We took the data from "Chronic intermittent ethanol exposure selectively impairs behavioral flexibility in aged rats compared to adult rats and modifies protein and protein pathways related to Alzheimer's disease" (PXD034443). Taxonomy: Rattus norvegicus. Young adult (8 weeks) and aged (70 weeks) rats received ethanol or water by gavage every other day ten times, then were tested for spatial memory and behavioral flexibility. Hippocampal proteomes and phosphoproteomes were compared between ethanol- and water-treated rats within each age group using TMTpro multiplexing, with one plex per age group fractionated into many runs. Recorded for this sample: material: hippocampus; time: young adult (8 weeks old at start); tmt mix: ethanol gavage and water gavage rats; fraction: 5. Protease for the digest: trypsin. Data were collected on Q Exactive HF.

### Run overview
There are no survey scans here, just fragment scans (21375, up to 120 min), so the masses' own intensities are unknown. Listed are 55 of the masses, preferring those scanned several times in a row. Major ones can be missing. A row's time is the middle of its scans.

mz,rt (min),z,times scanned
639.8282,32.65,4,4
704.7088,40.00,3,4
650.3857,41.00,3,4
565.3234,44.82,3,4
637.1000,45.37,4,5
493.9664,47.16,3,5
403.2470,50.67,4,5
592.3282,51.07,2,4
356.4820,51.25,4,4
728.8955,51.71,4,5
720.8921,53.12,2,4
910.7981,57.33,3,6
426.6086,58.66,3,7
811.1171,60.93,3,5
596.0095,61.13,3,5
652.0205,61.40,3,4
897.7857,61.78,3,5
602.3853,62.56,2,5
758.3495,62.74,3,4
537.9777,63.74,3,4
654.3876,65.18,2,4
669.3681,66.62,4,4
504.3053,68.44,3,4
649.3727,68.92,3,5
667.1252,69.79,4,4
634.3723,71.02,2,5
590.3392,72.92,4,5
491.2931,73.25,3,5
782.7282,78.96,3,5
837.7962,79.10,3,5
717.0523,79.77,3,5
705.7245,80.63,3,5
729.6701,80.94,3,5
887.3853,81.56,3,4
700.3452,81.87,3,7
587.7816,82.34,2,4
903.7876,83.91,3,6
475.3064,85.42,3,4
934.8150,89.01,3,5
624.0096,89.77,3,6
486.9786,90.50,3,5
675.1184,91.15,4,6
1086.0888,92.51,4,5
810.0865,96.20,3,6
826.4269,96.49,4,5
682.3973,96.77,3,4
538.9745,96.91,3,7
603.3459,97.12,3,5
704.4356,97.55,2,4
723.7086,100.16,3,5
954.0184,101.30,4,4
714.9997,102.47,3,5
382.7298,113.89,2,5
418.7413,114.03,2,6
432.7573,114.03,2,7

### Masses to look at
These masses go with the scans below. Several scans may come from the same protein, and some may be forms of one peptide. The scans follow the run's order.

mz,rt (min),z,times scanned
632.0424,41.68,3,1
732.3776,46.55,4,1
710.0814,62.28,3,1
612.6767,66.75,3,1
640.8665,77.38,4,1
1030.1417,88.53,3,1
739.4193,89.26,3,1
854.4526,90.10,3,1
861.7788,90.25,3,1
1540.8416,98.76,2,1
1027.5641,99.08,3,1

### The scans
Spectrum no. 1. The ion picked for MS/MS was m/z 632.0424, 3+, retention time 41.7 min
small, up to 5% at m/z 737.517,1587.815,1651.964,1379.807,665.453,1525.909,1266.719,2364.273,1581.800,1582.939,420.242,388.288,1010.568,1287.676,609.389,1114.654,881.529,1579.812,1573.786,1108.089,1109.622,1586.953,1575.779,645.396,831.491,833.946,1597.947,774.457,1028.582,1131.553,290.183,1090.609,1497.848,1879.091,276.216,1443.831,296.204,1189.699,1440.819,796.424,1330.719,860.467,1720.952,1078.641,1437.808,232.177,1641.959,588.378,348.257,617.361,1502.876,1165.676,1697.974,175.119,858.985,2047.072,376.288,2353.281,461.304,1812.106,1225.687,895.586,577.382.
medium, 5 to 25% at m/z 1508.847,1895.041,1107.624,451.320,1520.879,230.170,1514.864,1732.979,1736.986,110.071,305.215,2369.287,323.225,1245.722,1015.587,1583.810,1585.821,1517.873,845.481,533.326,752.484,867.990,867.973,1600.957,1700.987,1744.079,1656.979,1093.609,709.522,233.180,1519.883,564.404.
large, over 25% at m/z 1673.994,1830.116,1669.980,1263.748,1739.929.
Annotation:
| m/z | ion |
|---|---|
| 305.215 | cleaved tag |
| 451.320 | y1 |
| 564.404 | y2 |
| 665.453 | y3 |
| 709.522 | a1 |
| 737.517 | b1 |
| 752.484 | y4 |
| 881.529 | y5 |
| 1010.568 | y6 |
| 1078.641 | b4-CH4SO |
| 1093.609 | y7-CH4SO |
| 1165.676 | b5-CH4SO |
| 1266.719 | b6-CH4SO |
| 1330.719 | b6 |
| 1379.807 | b7-CH4SO |
Putative peptide: [TMTpro]-K[TMTpro]M[Oxidation]EESTLK[TMTpro]
Probability: 0.90
Protein: Sulfotransferase 1 family member D1 (Sult1d1, G3V9R3)

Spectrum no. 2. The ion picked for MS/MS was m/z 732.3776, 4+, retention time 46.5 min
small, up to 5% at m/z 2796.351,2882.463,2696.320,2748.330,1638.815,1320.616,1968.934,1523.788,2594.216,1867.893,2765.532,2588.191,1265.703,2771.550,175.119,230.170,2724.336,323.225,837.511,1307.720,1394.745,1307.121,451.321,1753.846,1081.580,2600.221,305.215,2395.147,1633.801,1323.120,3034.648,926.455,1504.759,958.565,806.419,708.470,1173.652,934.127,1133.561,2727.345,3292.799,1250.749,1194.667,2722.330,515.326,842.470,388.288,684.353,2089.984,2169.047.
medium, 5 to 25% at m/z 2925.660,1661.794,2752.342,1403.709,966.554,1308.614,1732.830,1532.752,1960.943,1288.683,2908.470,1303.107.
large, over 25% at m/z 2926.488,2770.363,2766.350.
Annotation:
| m/z | ion |
|---|---|
| 175.119 | y1 |
| 305.215 | cleaved tag |
| 515.326 | b2-NH3 |
| 708.470 | y3 |
| 837.511 | y4 |
| 842.470 | b5-NH3 |
| 958.565 | b6 |
| 966.554 | y5 |
| 1081.580 | y6 |
| 1173.652 | b8 |
| 1194.667 | y7 |
| 1265.703 | y8 |
| 1288.683 | b9 |
| 1394.745 | y9 |
| 1403.709 | b10 |
| 1504.759 | a11 |
| 1523.788 | y10 |
| 1532.752 | b11 |
| 1633.801 | a12 |
| 1638.815 | y11 |
| 1661.794 | b12 |
| 1732.830 | b13 |
| 1753.846 | y12 |
| 1867.893 | y13 |
| 1960.943 | b15 |
| 1968.934 | y14 |
| 2089.984 | b16 |
| 2169.047 | y16 |
| 2395.147 | y18 |
| 2926.488 | precursor |
Putative peptide: [TMTpro]-ARPETVTNDDEEALDEETK[TMTpro]R
Probability: 0.99
Protein: RNA-binding protein 25 (Rbm25, A0A8I6GMR5)

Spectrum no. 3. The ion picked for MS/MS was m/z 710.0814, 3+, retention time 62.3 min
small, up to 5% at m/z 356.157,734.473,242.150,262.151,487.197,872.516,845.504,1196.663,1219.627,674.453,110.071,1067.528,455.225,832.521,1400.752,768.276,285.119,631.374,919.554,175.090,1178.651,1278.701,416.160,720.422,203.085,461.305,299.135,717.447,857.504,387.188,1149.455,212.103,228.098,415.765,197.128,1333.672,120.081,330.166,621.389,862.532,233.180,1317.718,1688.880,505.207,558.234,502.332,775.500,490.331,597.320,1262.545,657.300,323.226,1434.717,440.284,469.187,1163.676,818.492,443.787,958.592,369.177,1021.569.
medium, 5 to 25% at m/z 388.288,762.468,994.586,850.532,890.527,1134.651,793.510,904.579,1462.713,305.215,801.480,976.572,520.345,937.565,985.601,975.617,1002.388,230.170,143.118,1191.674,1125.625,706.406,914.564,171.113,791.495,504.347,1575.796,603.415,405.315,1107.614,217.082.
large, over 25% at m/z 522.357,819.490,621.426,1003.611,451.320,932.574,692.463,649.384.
Annotation:
| m/z | ion |
|---|---|
| 143.118 | internal-IG-CO |
| 171.113 | internal-IG |
| 175.090 | internal-AM-CO |
| 203.085 | internal-AM |
| 217.082 | internal-SE |
| 242.150 | internal-GIA |
| 305.215 | cleaved tag |
| 330.166 | internal-SEI |
| 387.188 | internal-SEIG |
| 405.315 | a1 |
| 451.320 | y1 |
| 502.332 | b2-H2O |
| 504.347 | y2-H2O |
| 520.345 | b2 |
| 522.357 | y2 |
| 603.415 | y3-H2O |
| 621.389 | a3 |
| 621.426 | y3 |
| 631.374 | b3-H2O |
| 649.384 | b3 |
| 674.453 | y4-H2O |
| 692.463 | y4 |
| 734.473 | a4 |
| 762.468 | b4 |
| 775.500 | y5-H2O |
| 791.495 | a5 |
| 793.510 | y5 |
| 801.480 | b5-H2O |
| 819.490 | b5 |
| 832.521 | y6-H2O |
| 850.532 | y6 |
| 904.579 | a6 |
| 914.564 | b6-H2O |
| 919.554 | y7-H2O |
| 932.574 | b6 |
| 937.565 | y7 |
| 975.617 | a7 |
| 976.572 | y8-H2O |
| 985.601 | b7-H2O |
| 994.586 | y8 |
| 1003.611 | b7 |
| 1107.614 | y9-H2O |
| 1125.625 | y9 |
| 1134.651 | b8 |
| 1163.676 | a9 |
| 1178.651 | y10-H2O |
| 1191.674 | b9 |
| 1196.663 | y10 |
| 1278.701 | b10 |
| 1317.718 | b11-H2O |
Putative peptide: K[TMTpro]SEIGIAMGSGTAVAK[TMTpro]
Probability: 0.99
Protein: Sarcoplasmic/endoplasmic reticulum calcium ATPase 2 (Atp2a2, P11507)

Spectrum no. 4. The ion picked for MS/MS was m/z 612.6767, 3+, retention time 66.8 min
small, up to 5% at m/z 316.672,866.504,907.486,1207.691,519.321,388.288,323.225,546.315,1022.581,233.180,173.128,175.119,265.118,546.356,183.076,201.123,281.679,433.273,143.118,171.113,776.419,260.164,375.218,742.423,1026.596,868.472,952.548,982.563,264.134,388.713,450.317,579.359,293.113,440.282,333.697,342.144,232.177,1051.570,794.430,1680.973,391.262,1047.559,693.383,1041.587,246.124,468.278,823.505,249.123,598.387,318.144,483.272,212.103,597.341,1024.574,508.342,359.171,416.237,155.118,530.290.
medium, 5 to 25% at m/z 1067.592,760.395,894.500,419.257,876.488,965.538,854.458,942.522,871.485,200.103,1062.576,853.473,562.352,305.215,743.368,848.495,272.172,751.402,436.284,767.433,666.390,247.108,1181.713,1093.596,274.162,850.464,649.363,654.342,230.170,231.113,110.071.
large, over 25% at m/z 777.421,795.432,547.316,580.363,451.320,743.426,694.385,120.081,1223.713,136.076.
Annotation:
| m/z | ion |
|---|---|
| 120.081 | imm F |
| 136.076 | imm Y |
| 143.118 | internal-VA-CO |
| 171.113 | internal-VA |
| 173.128 | internal-TV-CO |
| 200.103 | internal-AQ |
| 201.123 | internal-TV |
| 231.113 | internal-FT-H2O |
| 249.123 | internal-FT |
| 265.118 | internal-YE-CO |
| 281.679 | y2-H2O²⁺ |
| 293.113 | internal-YE |
| 305.215 | cleaved tag |
| 391.262 | a1 |
| 419.257 | b1 |
| 451.320 | y1 |
| 519.321 | a2 |
| 530.290 | b2-NH3 |
| 547.316 | b2 |
| 562.352 | y2-H2O |
| 580.363 | y2 |
| 666.390 | a3 |
| 694.385 | b3 |
| 743.426 | y3 |
| 767.433 | a4 |
| 777.421 | b4-H2O |
| 795.432 | b4 |
| 853.473 | y4-H2O |
| 854.458 | y4-NH3 |
| 866.504 | a5 |
| 871.485 | y4 |
| 876.488 | b5-H2O |
| 894.500 | b5 |
| 942.522 | y5 |
| 965.538 | b6 |
| 1041.587 | y6 |
| 1093.596 | b7 |
Putative peptide: [TMTpro]-NQFTVAQYEK[TMTpro]
Probability: 0.99
Protein: Sulfotransferase 1 family member D1 (Sult1d1, G3V9R3)

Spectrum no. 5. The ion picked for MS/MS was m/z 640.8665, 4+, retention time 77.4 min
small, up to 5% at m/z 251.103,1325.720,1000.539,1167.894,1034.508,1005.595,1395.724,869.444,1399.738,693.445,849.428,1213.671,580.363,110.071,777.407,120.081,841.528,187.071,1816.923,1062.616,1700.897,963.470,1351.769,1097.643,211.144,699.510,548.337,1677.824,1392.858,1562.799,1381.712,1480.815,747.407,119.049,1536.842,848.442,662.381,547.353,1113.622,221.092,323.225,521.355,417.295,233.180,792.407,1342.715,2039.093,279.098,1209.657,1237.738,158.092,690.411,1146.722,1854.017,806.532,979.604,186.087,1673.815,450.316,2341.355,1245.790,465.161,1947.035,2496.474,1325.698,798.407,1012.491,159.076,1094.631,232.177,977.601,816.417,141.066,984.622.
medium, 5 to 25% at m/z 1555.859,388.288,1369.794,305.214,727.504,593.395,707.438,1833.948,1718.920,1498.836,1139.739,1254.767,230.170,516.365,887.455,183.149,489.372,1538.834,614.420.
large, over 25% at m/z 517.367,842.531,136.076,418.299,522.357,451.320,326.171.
Annotation:
| m/z | ion |
|---|---|
| 136.076 | imm Y |
| 158.092 | internal-NA-CO |
| 159.076 | internal-GE-CO |
| 183.149 | internal-PL-CO |
| 186.087 | internal-NA |
| 187.071 | internal-GE |
| 211.144 | internal-PL |
| 221.092 | internal-YG |
| 251.103 | internal-DY-CO |
| 279.098 | internal-DY |
| 305.214 | cleaved tag |
| 326.171 | internal-PLD |
| 418.299 | b1 |
| 451.320 | y1 |
| 465.161 | internal-DYGE |
| 489.372 | a2 |
| 517.367 | b2 |
| 522.357 | y2 |
| 547.353 | internal-K[TMTpro]N |
| 548.337 | internal-DK[TMTpro] |
| 593.395 | y3 |
| 614.420 | b3 |
| 662.381 | internal-DK[TMTpro]N |
| 690.411 | y4-NH3 |
| 699.510 | a4 |
| 707.438 | y4 |
| 727.504 | b4 |
| 777.407 | internal-DDK[TMTpro]N |
| 792.407 | internal-EDDK[TMTpro] |
| 842.531 | b5 |
| 977.601 | a6 |
| 1005.595 | b6 |
| 1062.616 | b7 |
| 1139.739 | y5 |
| 1237.738 | y6-NH3 |
| 1254.767 | y6 |
| 1369.794 | y7 |
| 1480.815 | y8-H2O |
| 1498.836 | y8 |
| 1538.834 | y9-NH3 |
| 1555.859 | y9 |
| 1700.897 | y10-H2O |
| 1718.920 | y10 |
| 1816.923 | y11-NH3 |
| 1833.948 | y11 |
| 1854.017 | b11 |
| 1947.035 | y12 |
| 2039.093 | b13 |
Putative peptide: [TMTpro]-LVPLDYGEDDK[TMTpro]NAAK[TMTpro]
Probability: 0.99
Protein: RNA-binding protein 25 (Rbm25, A0A8I6GMR5)

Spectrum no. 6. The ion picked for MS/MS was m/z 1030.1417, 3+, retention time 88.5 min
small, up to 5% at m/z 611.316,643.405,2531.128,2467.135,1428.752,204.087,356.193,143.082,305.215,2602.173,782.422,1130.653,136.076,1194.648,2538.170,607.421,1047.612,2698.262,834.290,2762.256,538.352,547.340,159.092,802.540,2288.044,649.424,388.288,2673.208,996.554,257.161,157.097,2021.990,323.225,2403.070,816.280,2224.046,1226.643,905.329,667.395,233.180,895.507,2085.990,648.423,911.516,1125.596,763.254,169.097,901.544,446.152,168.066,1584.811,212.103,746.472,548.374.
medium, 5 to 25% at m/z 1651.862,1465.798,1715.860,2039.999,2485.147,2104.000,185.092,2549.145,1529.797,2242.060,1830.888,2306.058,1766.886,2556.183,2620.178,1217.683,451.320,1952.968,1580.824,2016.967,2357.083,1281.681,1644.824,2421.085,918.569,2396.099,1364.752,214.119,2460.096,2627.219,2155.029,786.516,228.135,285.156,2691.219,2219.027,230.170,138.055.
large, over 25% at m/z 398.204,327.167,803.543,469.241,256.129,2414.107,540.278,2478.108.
Annotation:
| m/z | ion |
|---|---|
| 143.082 | internal-AA |
| 157.097 | a2 |
| 159.092 | imm W |
| 185.092 | b2 |
| 214.119 | internal-AAA |
| 228.135 | a3 |
| 256.129 | b3 |
| 285.156 | internal-AAAA |
| 305.215 | cleaved tag |
| 327.167 | b4 |
| 398.204 | b5 |
| 451.320 | y1 |
| 469.241 | b6 |
| 540.278 | b7 |
| 607.421 | y2 |
| 611.316 | b8 |
| 786.516 | y4-NH3 |
| 803.543 | y4 |
| 901.544 | y5-NH3 |
| 918.569 | y5 |
| 1047.612 | y6 |
| 1130.653 | y7-CH4SO |
| 1194.648 | y7 |
| 1217.683 | y8-CH4SO |
| 1281.681 | y8 |
| 1364.752 | y9-CH4SO |
| 1428.752 | y9 |
| 1465.798 | y10-CH4SO |
| 1529.797 | y10 |
| 1580.824 | y11-CH4SO |
| 1644.824 | y11 |
| 1651.862 | y12-CH4SO |
| 1715.860 | y12 |
| 1766.886 | y13-CH4SO |
| 1830.888 | y13 |
| 1952.968 | y14-CH4SO |
| 2016.967 | y14 |
| 2039.999 | y15-CH4SO |
| 2085.990 | y15-H2O |
| 2104.000 | y15 |
| 2155.029 | y16-CH4SO |
| 2219.027 | y16 |
| 2242.060 | y17-CH4SO |
| 2288.044 | y17-H2O |
| 2306.058 | y17 |
| 2357.083 | y18-CH4SO |
| 2403.070 | y18-H2O |
| 2414.107 | y19-CH4SO |
| 2421.085 | y18 |
| 2460.096 | y19-H2O |
| 2478.108 | y19 |
| 2485.147 | y20-CH4SO |
| 2531.128 | y20-H2O |
| 2549.145 | y20 |
| 2556.183 | y21-CH4SO |
| 2602.173 | y21-H2O |
| 2620.178 | y21 |
| 2627.219 | y22-CH4SO |
| 2673.208 | y22-H2O |
| 2691.219 | y22 |
| 2698.262 | y23-CH4SO |
| 2762.256 | y23 |
Putative peptide: [Acetyl]-AAAAAAAAGDSDSWDADTFSM[Oxidation]EDPVRK[TMTpro]
Probability: 0.99
Protein: Eukaryotic translation initiation factor 3 subunit J (Eif3j, A0JPM9)

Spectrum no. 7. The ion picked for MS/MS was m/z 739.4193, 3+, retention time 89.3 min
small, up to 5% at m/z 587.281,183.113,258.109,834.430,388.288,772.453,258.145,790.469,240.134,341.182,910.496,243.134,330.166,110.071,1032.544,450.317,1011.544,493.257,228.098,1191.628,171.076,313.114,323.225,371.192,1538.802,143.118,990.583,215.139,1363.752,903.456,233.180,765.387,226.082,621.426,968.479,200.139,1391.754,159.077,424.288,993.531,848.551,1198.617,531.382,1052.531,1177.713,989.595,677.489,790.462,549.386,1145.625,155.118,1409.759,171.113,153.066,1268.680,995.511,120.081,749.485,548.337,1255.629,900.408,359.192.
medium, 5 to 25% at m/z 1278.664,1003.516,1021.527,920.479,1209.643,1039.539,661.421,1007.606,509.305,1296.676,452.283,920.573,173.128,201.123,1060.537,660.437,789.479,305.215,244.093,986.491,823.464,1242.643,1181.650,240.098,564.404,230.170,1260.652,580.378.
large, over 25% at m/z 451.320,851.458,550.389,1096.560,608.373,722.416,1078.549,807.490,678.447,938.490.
Annotation:
| m/z | ion |
|---|---|
| 120.081 | imm F |
| 143.118 | internal-GL-CO |
| 159.077 | internal-TG |
| 171.113 | internal-GL |
| 173.128 | internal-LS-CO |
| 183.113 | internal-LS-H2O |
| 201.123 | internal-LS |
| 215.139 | internal-LE-CO |
| 226.082 | internal-NE-H2O |
| 240.098 | internal-EQ-H2O |
| 240.134 | internal-GLS-H2O |
| 243.134 | internal-LE |
| 244.093 | internal-NE |
| 258.109 | internal-EQ |
| 258.145 | internal-GLS |
| 305.215 | cleaved tag |
| 330.166 | internal-SLE |
| 359.192 | internal-STGL |
| 371.192 | internal-LEQ |
| 424.288 | a1 |
| 451.320 | y1 |
| 452.283 | b1 |
| 509.305 | b2 |
| 550.389 | y2 |
| 580.378 | a3 |
| 608.373 | b3 |
| 660.437 | y3-H2O |
| 661.421 | y3-NH3 |
| 678.447 | y3 |
| 722.416 | b4 |
| 789.479 | y4-H2O |
| 790.462 | y4-NH3 |
| 807.490 | y4 |
| 823.464 | a5 |
| 834.430 | b5-NH3 |
| 851.458 | b5 |
| 910.496 | a6 |
| 920.479 | b6-H2O |
| 920.573 | y5 |
| 938.490 | b6 |
| 989.595 | y6-H2O |
| 990.583 | y6-NH3 |
| 1007.606 | y6 |
| 1011.544 | a7 |
| 1021.527 | b7-H2O |
| 1039.539 | b7 |
| 1078.549 | b8-H2O |
| 1096.560 | b8 |
| 1177.713 | y8 |
| 1181.650 | a9 |
| 1191.628 | b9-H2O |
| 1209.643 | b9 |
| 1268.680 | a10 |
| 1278.664 | b10-H2O |
| 1296.676 | b10 |
| 1391.754 | b11-H2O |
| 1409.759 | b11 |
| 1538.802 | b12 |
Putative peptide: [TMTpro]-FGVNESTGLSLEQVK[TMTpro]
Probability: 0.99
Protein: Sarcoplasmic/endoplasmic reticulum calcium ATPase 2 (Atp2a2, P11507)

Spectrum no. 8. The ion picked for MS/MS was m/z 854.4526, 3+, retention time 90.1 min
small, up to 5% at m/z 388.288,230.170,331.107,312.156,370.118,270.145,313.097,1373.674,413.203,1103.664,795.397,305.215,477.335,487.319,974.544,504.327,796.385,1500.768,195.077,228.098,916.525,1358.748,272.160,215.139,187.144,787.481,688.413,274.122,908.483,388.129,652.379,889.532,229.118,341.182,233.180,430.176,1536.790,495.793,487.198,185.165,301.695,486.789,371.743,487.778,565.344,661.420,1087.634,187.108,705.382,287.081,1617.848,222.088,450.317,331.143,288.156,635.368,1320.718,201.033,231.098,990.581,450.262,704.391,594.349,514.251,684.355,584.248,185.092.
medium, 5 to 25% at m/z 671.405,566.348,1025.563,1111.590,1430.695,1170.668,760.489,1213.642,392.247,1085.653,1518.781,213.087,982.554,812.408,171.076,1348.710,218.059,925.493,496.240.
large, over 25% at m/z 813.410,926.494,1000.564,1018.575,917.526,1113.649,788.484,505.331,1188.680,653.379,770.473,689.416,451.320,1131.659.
Annotation:
| m/z | ion |
|---|---|
| 185.092 | internal-PS |
| 187.108 | internal-SV |
| 187.144 | internal-TL-CO |
| 213.087 | internal-ET-H2O |
| 215.139 | internal-TL |
| 218.059 | internal-GC[Carbamidomethyl] |
| 229.118 | internal-VE |
| 231.098 | internal-ET |
| 270.145 | internal-TSV-H2O |
| 272.160 | internal-TLG |
| 274.122 | internal-IC[Carbamidomethyl] |
| 288.156 | internal-TSV |
| 305.215 | cleaved tag |
| 331.143 | internal-LGC[Carbamidomethyl] |
| 392.247 | b1 |
| 413.203 | internal-PSVE |
| 451.320 | y1 |
| 477.335 | a2 |
| 487.319 | b2-H2O |
| 505.331 | b2 |
| 514.251 | internal-PSVET |
| 566.348 | y2 |
| 635.368 | y3-H2O |
| 653.379 | y3 |
| 661.420 | a4 |
| 671.405 | b4-H2O |
| 689.416 | b4 |
| 760.489 | a5 |
| 770.473 | b5-H2O |
| 788.484 | b5 |
| 795.397 | y4-H2O |
| 796.385 | y4-NH3 |
| 813.410 | y4 |
| 889.532 | a6 |
| 908.483 | y5-H2O |
| 917.526 | b6 |
| 926.494 | y5 |
| 990.581 | a7 |
| 1000.564 | b7-H2O |
| 1018.575 | b7 |
| 1025.563 | y6 |
| 1103.664 | a8 |
| 1113.649 | b8-H2O |
| 1131.659 | b8 |
| 1170.668 | b9-H2O |
| 1188.680 | b9 |
| 1213.642 | y8 |
| 1320.718 | a10 |
| 1348.710 | b10 |
| 1373.674 | y9 |
| 1430.695 | y10 |
| 1518.781 | b12-H2O |
| 1536.790 | b12 |
| 1617.848 | b13-H2O |
Putative peptide: [TMTpro]-SLPSVETLGC[Carbamidomethyl]TSVIC[Carbamidomethyl]SDK[TMTpro]
Probability: 0.99
Protein: Sarcoplasmic/endoplasmic reticulum calcium ATPase 2 (Atp2a2, P11507) (or a close relative)

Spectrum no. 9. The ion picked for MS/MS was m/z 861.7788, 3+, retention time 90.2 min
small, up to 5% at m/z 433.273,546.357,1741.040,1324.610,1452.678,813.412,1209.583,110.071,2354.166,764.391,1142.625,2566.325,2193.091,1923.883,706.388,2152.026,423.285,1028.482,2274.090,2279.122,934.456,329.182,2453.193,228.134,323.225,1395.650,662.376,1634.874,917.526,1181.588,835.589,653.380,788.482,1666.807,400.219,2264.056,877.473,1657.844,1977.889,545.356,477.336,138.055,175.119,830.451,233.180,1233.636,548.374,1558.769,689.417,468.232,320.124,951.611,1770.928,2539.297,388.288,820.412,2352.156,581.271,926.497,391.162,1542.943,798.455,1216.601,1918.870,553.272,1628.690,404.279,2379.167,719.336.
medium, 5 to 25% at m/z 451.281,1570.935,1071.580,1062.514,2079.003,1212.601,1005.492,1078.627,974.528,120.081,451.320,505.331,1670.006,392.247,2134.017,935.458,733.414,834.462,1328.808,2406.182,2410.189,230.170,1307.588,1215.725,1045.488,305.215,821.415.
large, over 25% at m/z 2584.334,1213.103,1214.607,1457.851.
Annotation: no assignments
Putative peptide: not identified

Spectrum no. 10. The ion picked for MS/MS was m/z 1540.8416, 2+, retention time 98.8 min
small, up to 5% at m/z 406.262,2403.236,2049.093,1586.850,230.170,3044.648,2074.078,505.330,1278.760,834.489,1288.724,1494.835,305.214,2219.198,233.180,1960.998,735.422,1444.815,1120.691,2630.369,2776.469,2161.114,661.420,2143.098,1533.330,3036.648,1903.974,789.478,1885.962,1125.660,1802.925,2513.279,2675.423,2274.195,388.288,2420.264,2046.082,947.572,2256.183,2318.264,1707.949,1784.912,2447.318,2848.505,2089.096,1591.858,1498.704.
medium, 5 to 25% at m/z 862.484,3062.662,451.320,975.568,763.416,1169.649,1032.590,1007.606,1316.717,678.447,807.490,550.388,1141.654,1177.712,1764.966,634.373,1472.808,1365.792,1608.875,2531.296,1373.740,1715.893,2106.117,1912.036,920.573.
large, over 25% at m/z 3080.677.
Relative to scan 7, this peptide measures about 864.43 Da heavier. The peaks in common include that scan's y1, y2, y3, y4, y5, y6 and y8. Moved by the same mass: scan 7's b1 to 1316.717 (b9 here), b2 to 1373.740 (b10 here), b3 to 1472.808 (b11 here), b4 to 1586.850 (b12 here), b5 to 1715.893 (b13 here).
Annotation:
| m/z | ion |
|---|---|
| 305.214 | cleaved tag |
| 406.262 | b1 |
| 451.320 | y1 |
| 505.330 | b2 |
| 550.388 | y2 |
| 634.373 | b3 |
| 661.420 | y3-NH3 |
| 678.447 | y3 |
| 735.422 | a4 |
| 763.416 | b4 |
| 789.478 | y4-H2O |
| 807.490 | y4 |
| 834.489 | a5 |
| 862.484 | b5 |
| 920.573 | y5 |
| 947.572 | a6 |
| 975.568 | b6 |
| 1007.606 | y6 |
| 1032.590 | b7 |
| 1120.691 | y7 |
| 1141.654 | a8 |
| 1169.649 | b8 |
| 1177.712 | y8 |
| 1278.760 | y9 |
| 1288.724 | a9 |
| 1316.717 | b9 |
| 1365.792 | y10 |
| 1373.740 | b10 |
| 1444.815 | a11 |
| 1472.808 | b11 |
| 1494.835 | y11 |
| 1586.850 | b12 |
| 1591.858 | y12-NH3 |
| 1608.875 | y12 |
| 1707.949 | y13 |
| 1715.893 | b13 |
| 1764.966 | y14 |
| 1784.912 | b14-H2O |
| 1802.925 | b14 |
| 1885.962 | b15-H2O |
| 1903.974 | b15 |
| 1912.036 | y15 |
| 1960.998 | b16 |
| 2046.082 | a17 |
| 2049.093 | y16 |
| 2074.078 | b17 |
| 2089.096 | y17-NH3 |
| 2106.117 | y17 |
| 2143.098 | b18-H2O |
| 2161.114 | b18 |
| 2219.198 | y18 |
| 2256.183 | b19-H2O |
| 2274.195 | b19 |
| 2318.264 | y19 |
| 2403.236 | b20 |
| 2447.318 | y20 |
| 2513.279 | b21-H2O |
| 2531.296 | b21 |
| 2630.369 | b22 |
| 2675.423 | y22 |
| 3080.677 | precursor |
Putative peptide: [TMTpro]-TVEEVLGHFGVNESTGLSLEQVK[TMTpro]
Probability: 0.99
Protein: Sarcoplasmic/endoplasmic reticulum calcium ATPase 2 (Atp2a2, P11507)

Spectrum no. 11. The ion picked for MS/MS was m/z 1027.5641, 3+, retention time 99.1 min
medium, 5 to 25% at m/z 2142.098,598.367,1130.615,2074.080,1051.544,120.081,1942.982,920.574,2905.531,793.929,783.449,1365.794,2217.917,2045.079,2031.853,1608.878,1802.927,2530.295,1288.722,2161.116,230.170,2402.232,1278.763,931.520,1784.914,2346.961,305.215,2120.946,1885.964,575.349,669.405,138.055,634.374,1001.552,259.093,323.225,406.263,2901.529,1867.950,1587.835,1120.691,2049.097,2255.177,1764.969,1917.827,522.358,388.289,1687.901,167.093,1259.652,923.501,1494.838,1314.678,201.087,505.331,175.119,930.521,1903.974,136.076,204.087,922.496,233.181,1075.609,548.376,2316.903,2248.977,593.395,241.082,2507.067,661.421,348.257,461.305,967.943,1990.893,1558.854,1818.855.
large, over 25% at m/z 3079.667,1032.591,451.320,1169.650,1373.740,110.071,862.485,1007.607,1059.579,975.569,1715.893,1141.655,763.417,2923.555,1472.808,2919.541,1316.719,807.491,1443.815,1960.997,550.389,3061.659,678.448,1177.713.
The same neutral mass as scan 10, in a different charge state and at about the same time. Recurring here: that scan's y7, y8, y9, y10, y11, y12, y14 and y16.
Annotation:
| m/z | ion |
|---|---|
| 110.071 | imm H |
| 120.081 | imm F |
| 241.082 | internal-EE-H2O |
| 259.093 | internal-EE |
| 305.215 | cleaved tag |
| 406.263 | b1 |
| 451.320 | y1 |
| 505.331 | b2 |
| 550.389 | y2 |
| 634.374 | b3 |
| 661.421 | y3-NH3 |
| 678.448 | y3 |
| 763.417 | b4 |
| 793.929 | b12²⁺ |
| 807.491 | y4 |
| 862.485 | b5 |
| 920.574 | y5 |
| 975.569 | b6 |
| 1007.607 | y6 |
| 1032.591 | b7 |
| 1120.691 | y7 |
| 1141.655 | a8 |
| 1169.650 | b8 |
| 1177.713 | y8 |
| 1278.763 | y9 |
| 1288.722 | a9 |
| 1316.719 | b9 |
| 1365.794 | y10 |
| 1373.740 | b10 |
| 1472.808 | b11 |
| 1494.838 | y11 |
| 1608.878 | y12 |
| 1687.901 | a13 |
| 1715.893 | b13 |
| 1764.969 | y14 |
| 1784.914 | b14-H2O |
| 1802.927 | b14 |
| 1885.964 | b15-H2O |
| 1903.974 | b15 |
| 1942.982 | b16-H2O |
| 1960.997 | b16 |
| 2049.097 | y16 |
| 2074.080 | b17 |
| 2161.116 | b18 |
Putative peptide: [TMTpro]-TVEEVLGHFGVNESTGLSLEQVK[TMTpro]
Probability: 0.99
Protein: Sarcoplasmic/endoplasmic reticulum calcium ATPase 2 (Atp2a2, P11507)

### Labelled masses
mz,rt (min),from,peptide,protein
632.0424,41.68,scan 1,[TMTpro]-K[TMTpro]M[Oxidation]EESTLK[TMTpro],Sult1d1
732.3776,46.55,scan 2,[TMTpro]-ARPETVTNDDEEALDEETK[TMTpro]R,Rbm25
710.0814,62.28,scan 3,K[TMTpro]SEIGIAMGSGTAVAK[TMTpro],Atp2a2
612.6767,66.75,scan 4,[TMTpro]-NQFTVAQYEK[TMTpro],Sult1d1
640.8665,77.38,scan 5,[TMTpro]-LVPLDYGEDDK[TMTpro]NAAK[TMTpro],Rbm25
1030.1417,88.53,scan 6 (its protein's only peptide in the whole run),[Acetyl]-AAAAAAAAGDSDSWDADTFSM[Oxidation]EDPVRK[TMTpro],Eif3j (rests on one peptide)
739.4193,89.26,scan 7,[TMTpro]-FGVNESTGLSLEQVK[TMTpro],Atp2a2
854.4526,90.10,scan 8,[TMTpro]-SLPSVETLGC[Carbamidomethyl]TSVIC[Carbamidomethyl]SDK[TMTpro],Atp2a2 (or a close relative)
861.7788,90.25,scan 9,no label,-
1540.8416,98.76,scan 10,[TMTpro]-TVEEVLGHFGVNESTGLSLEQVK[TMTpro],Atp2a2
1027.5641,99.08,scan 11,[TMTpro]-TVEEVLGHFGVNESTGLSLEQVK[TMTpro],Atp2a2

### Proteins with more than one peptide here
- Scans 1 and 4: 2 peptides of Sulfotransferase 1 family member D1 (Sult1d1, G3V9R3). These scans cover residues 266-275 and 283-290 of its 295 residues.
- Scans 2 and 5: 2 peptides of RNA-binding protein 25 (Rbm25, A0A8I6GMR5). These scans cover residues 201-220 and 724-738 of its 855 residues.
- Scans 3, 7, 8, 10 and 11: 4 peptides of Sarcoplasmic/endoplasmic reticulum calcium ATPase 2 (Atp2a2, P11507). These scans cover residues 8-30, 335-352 and 712-727 of its 1043 residues. 1 of the peptides could also come from a close relative.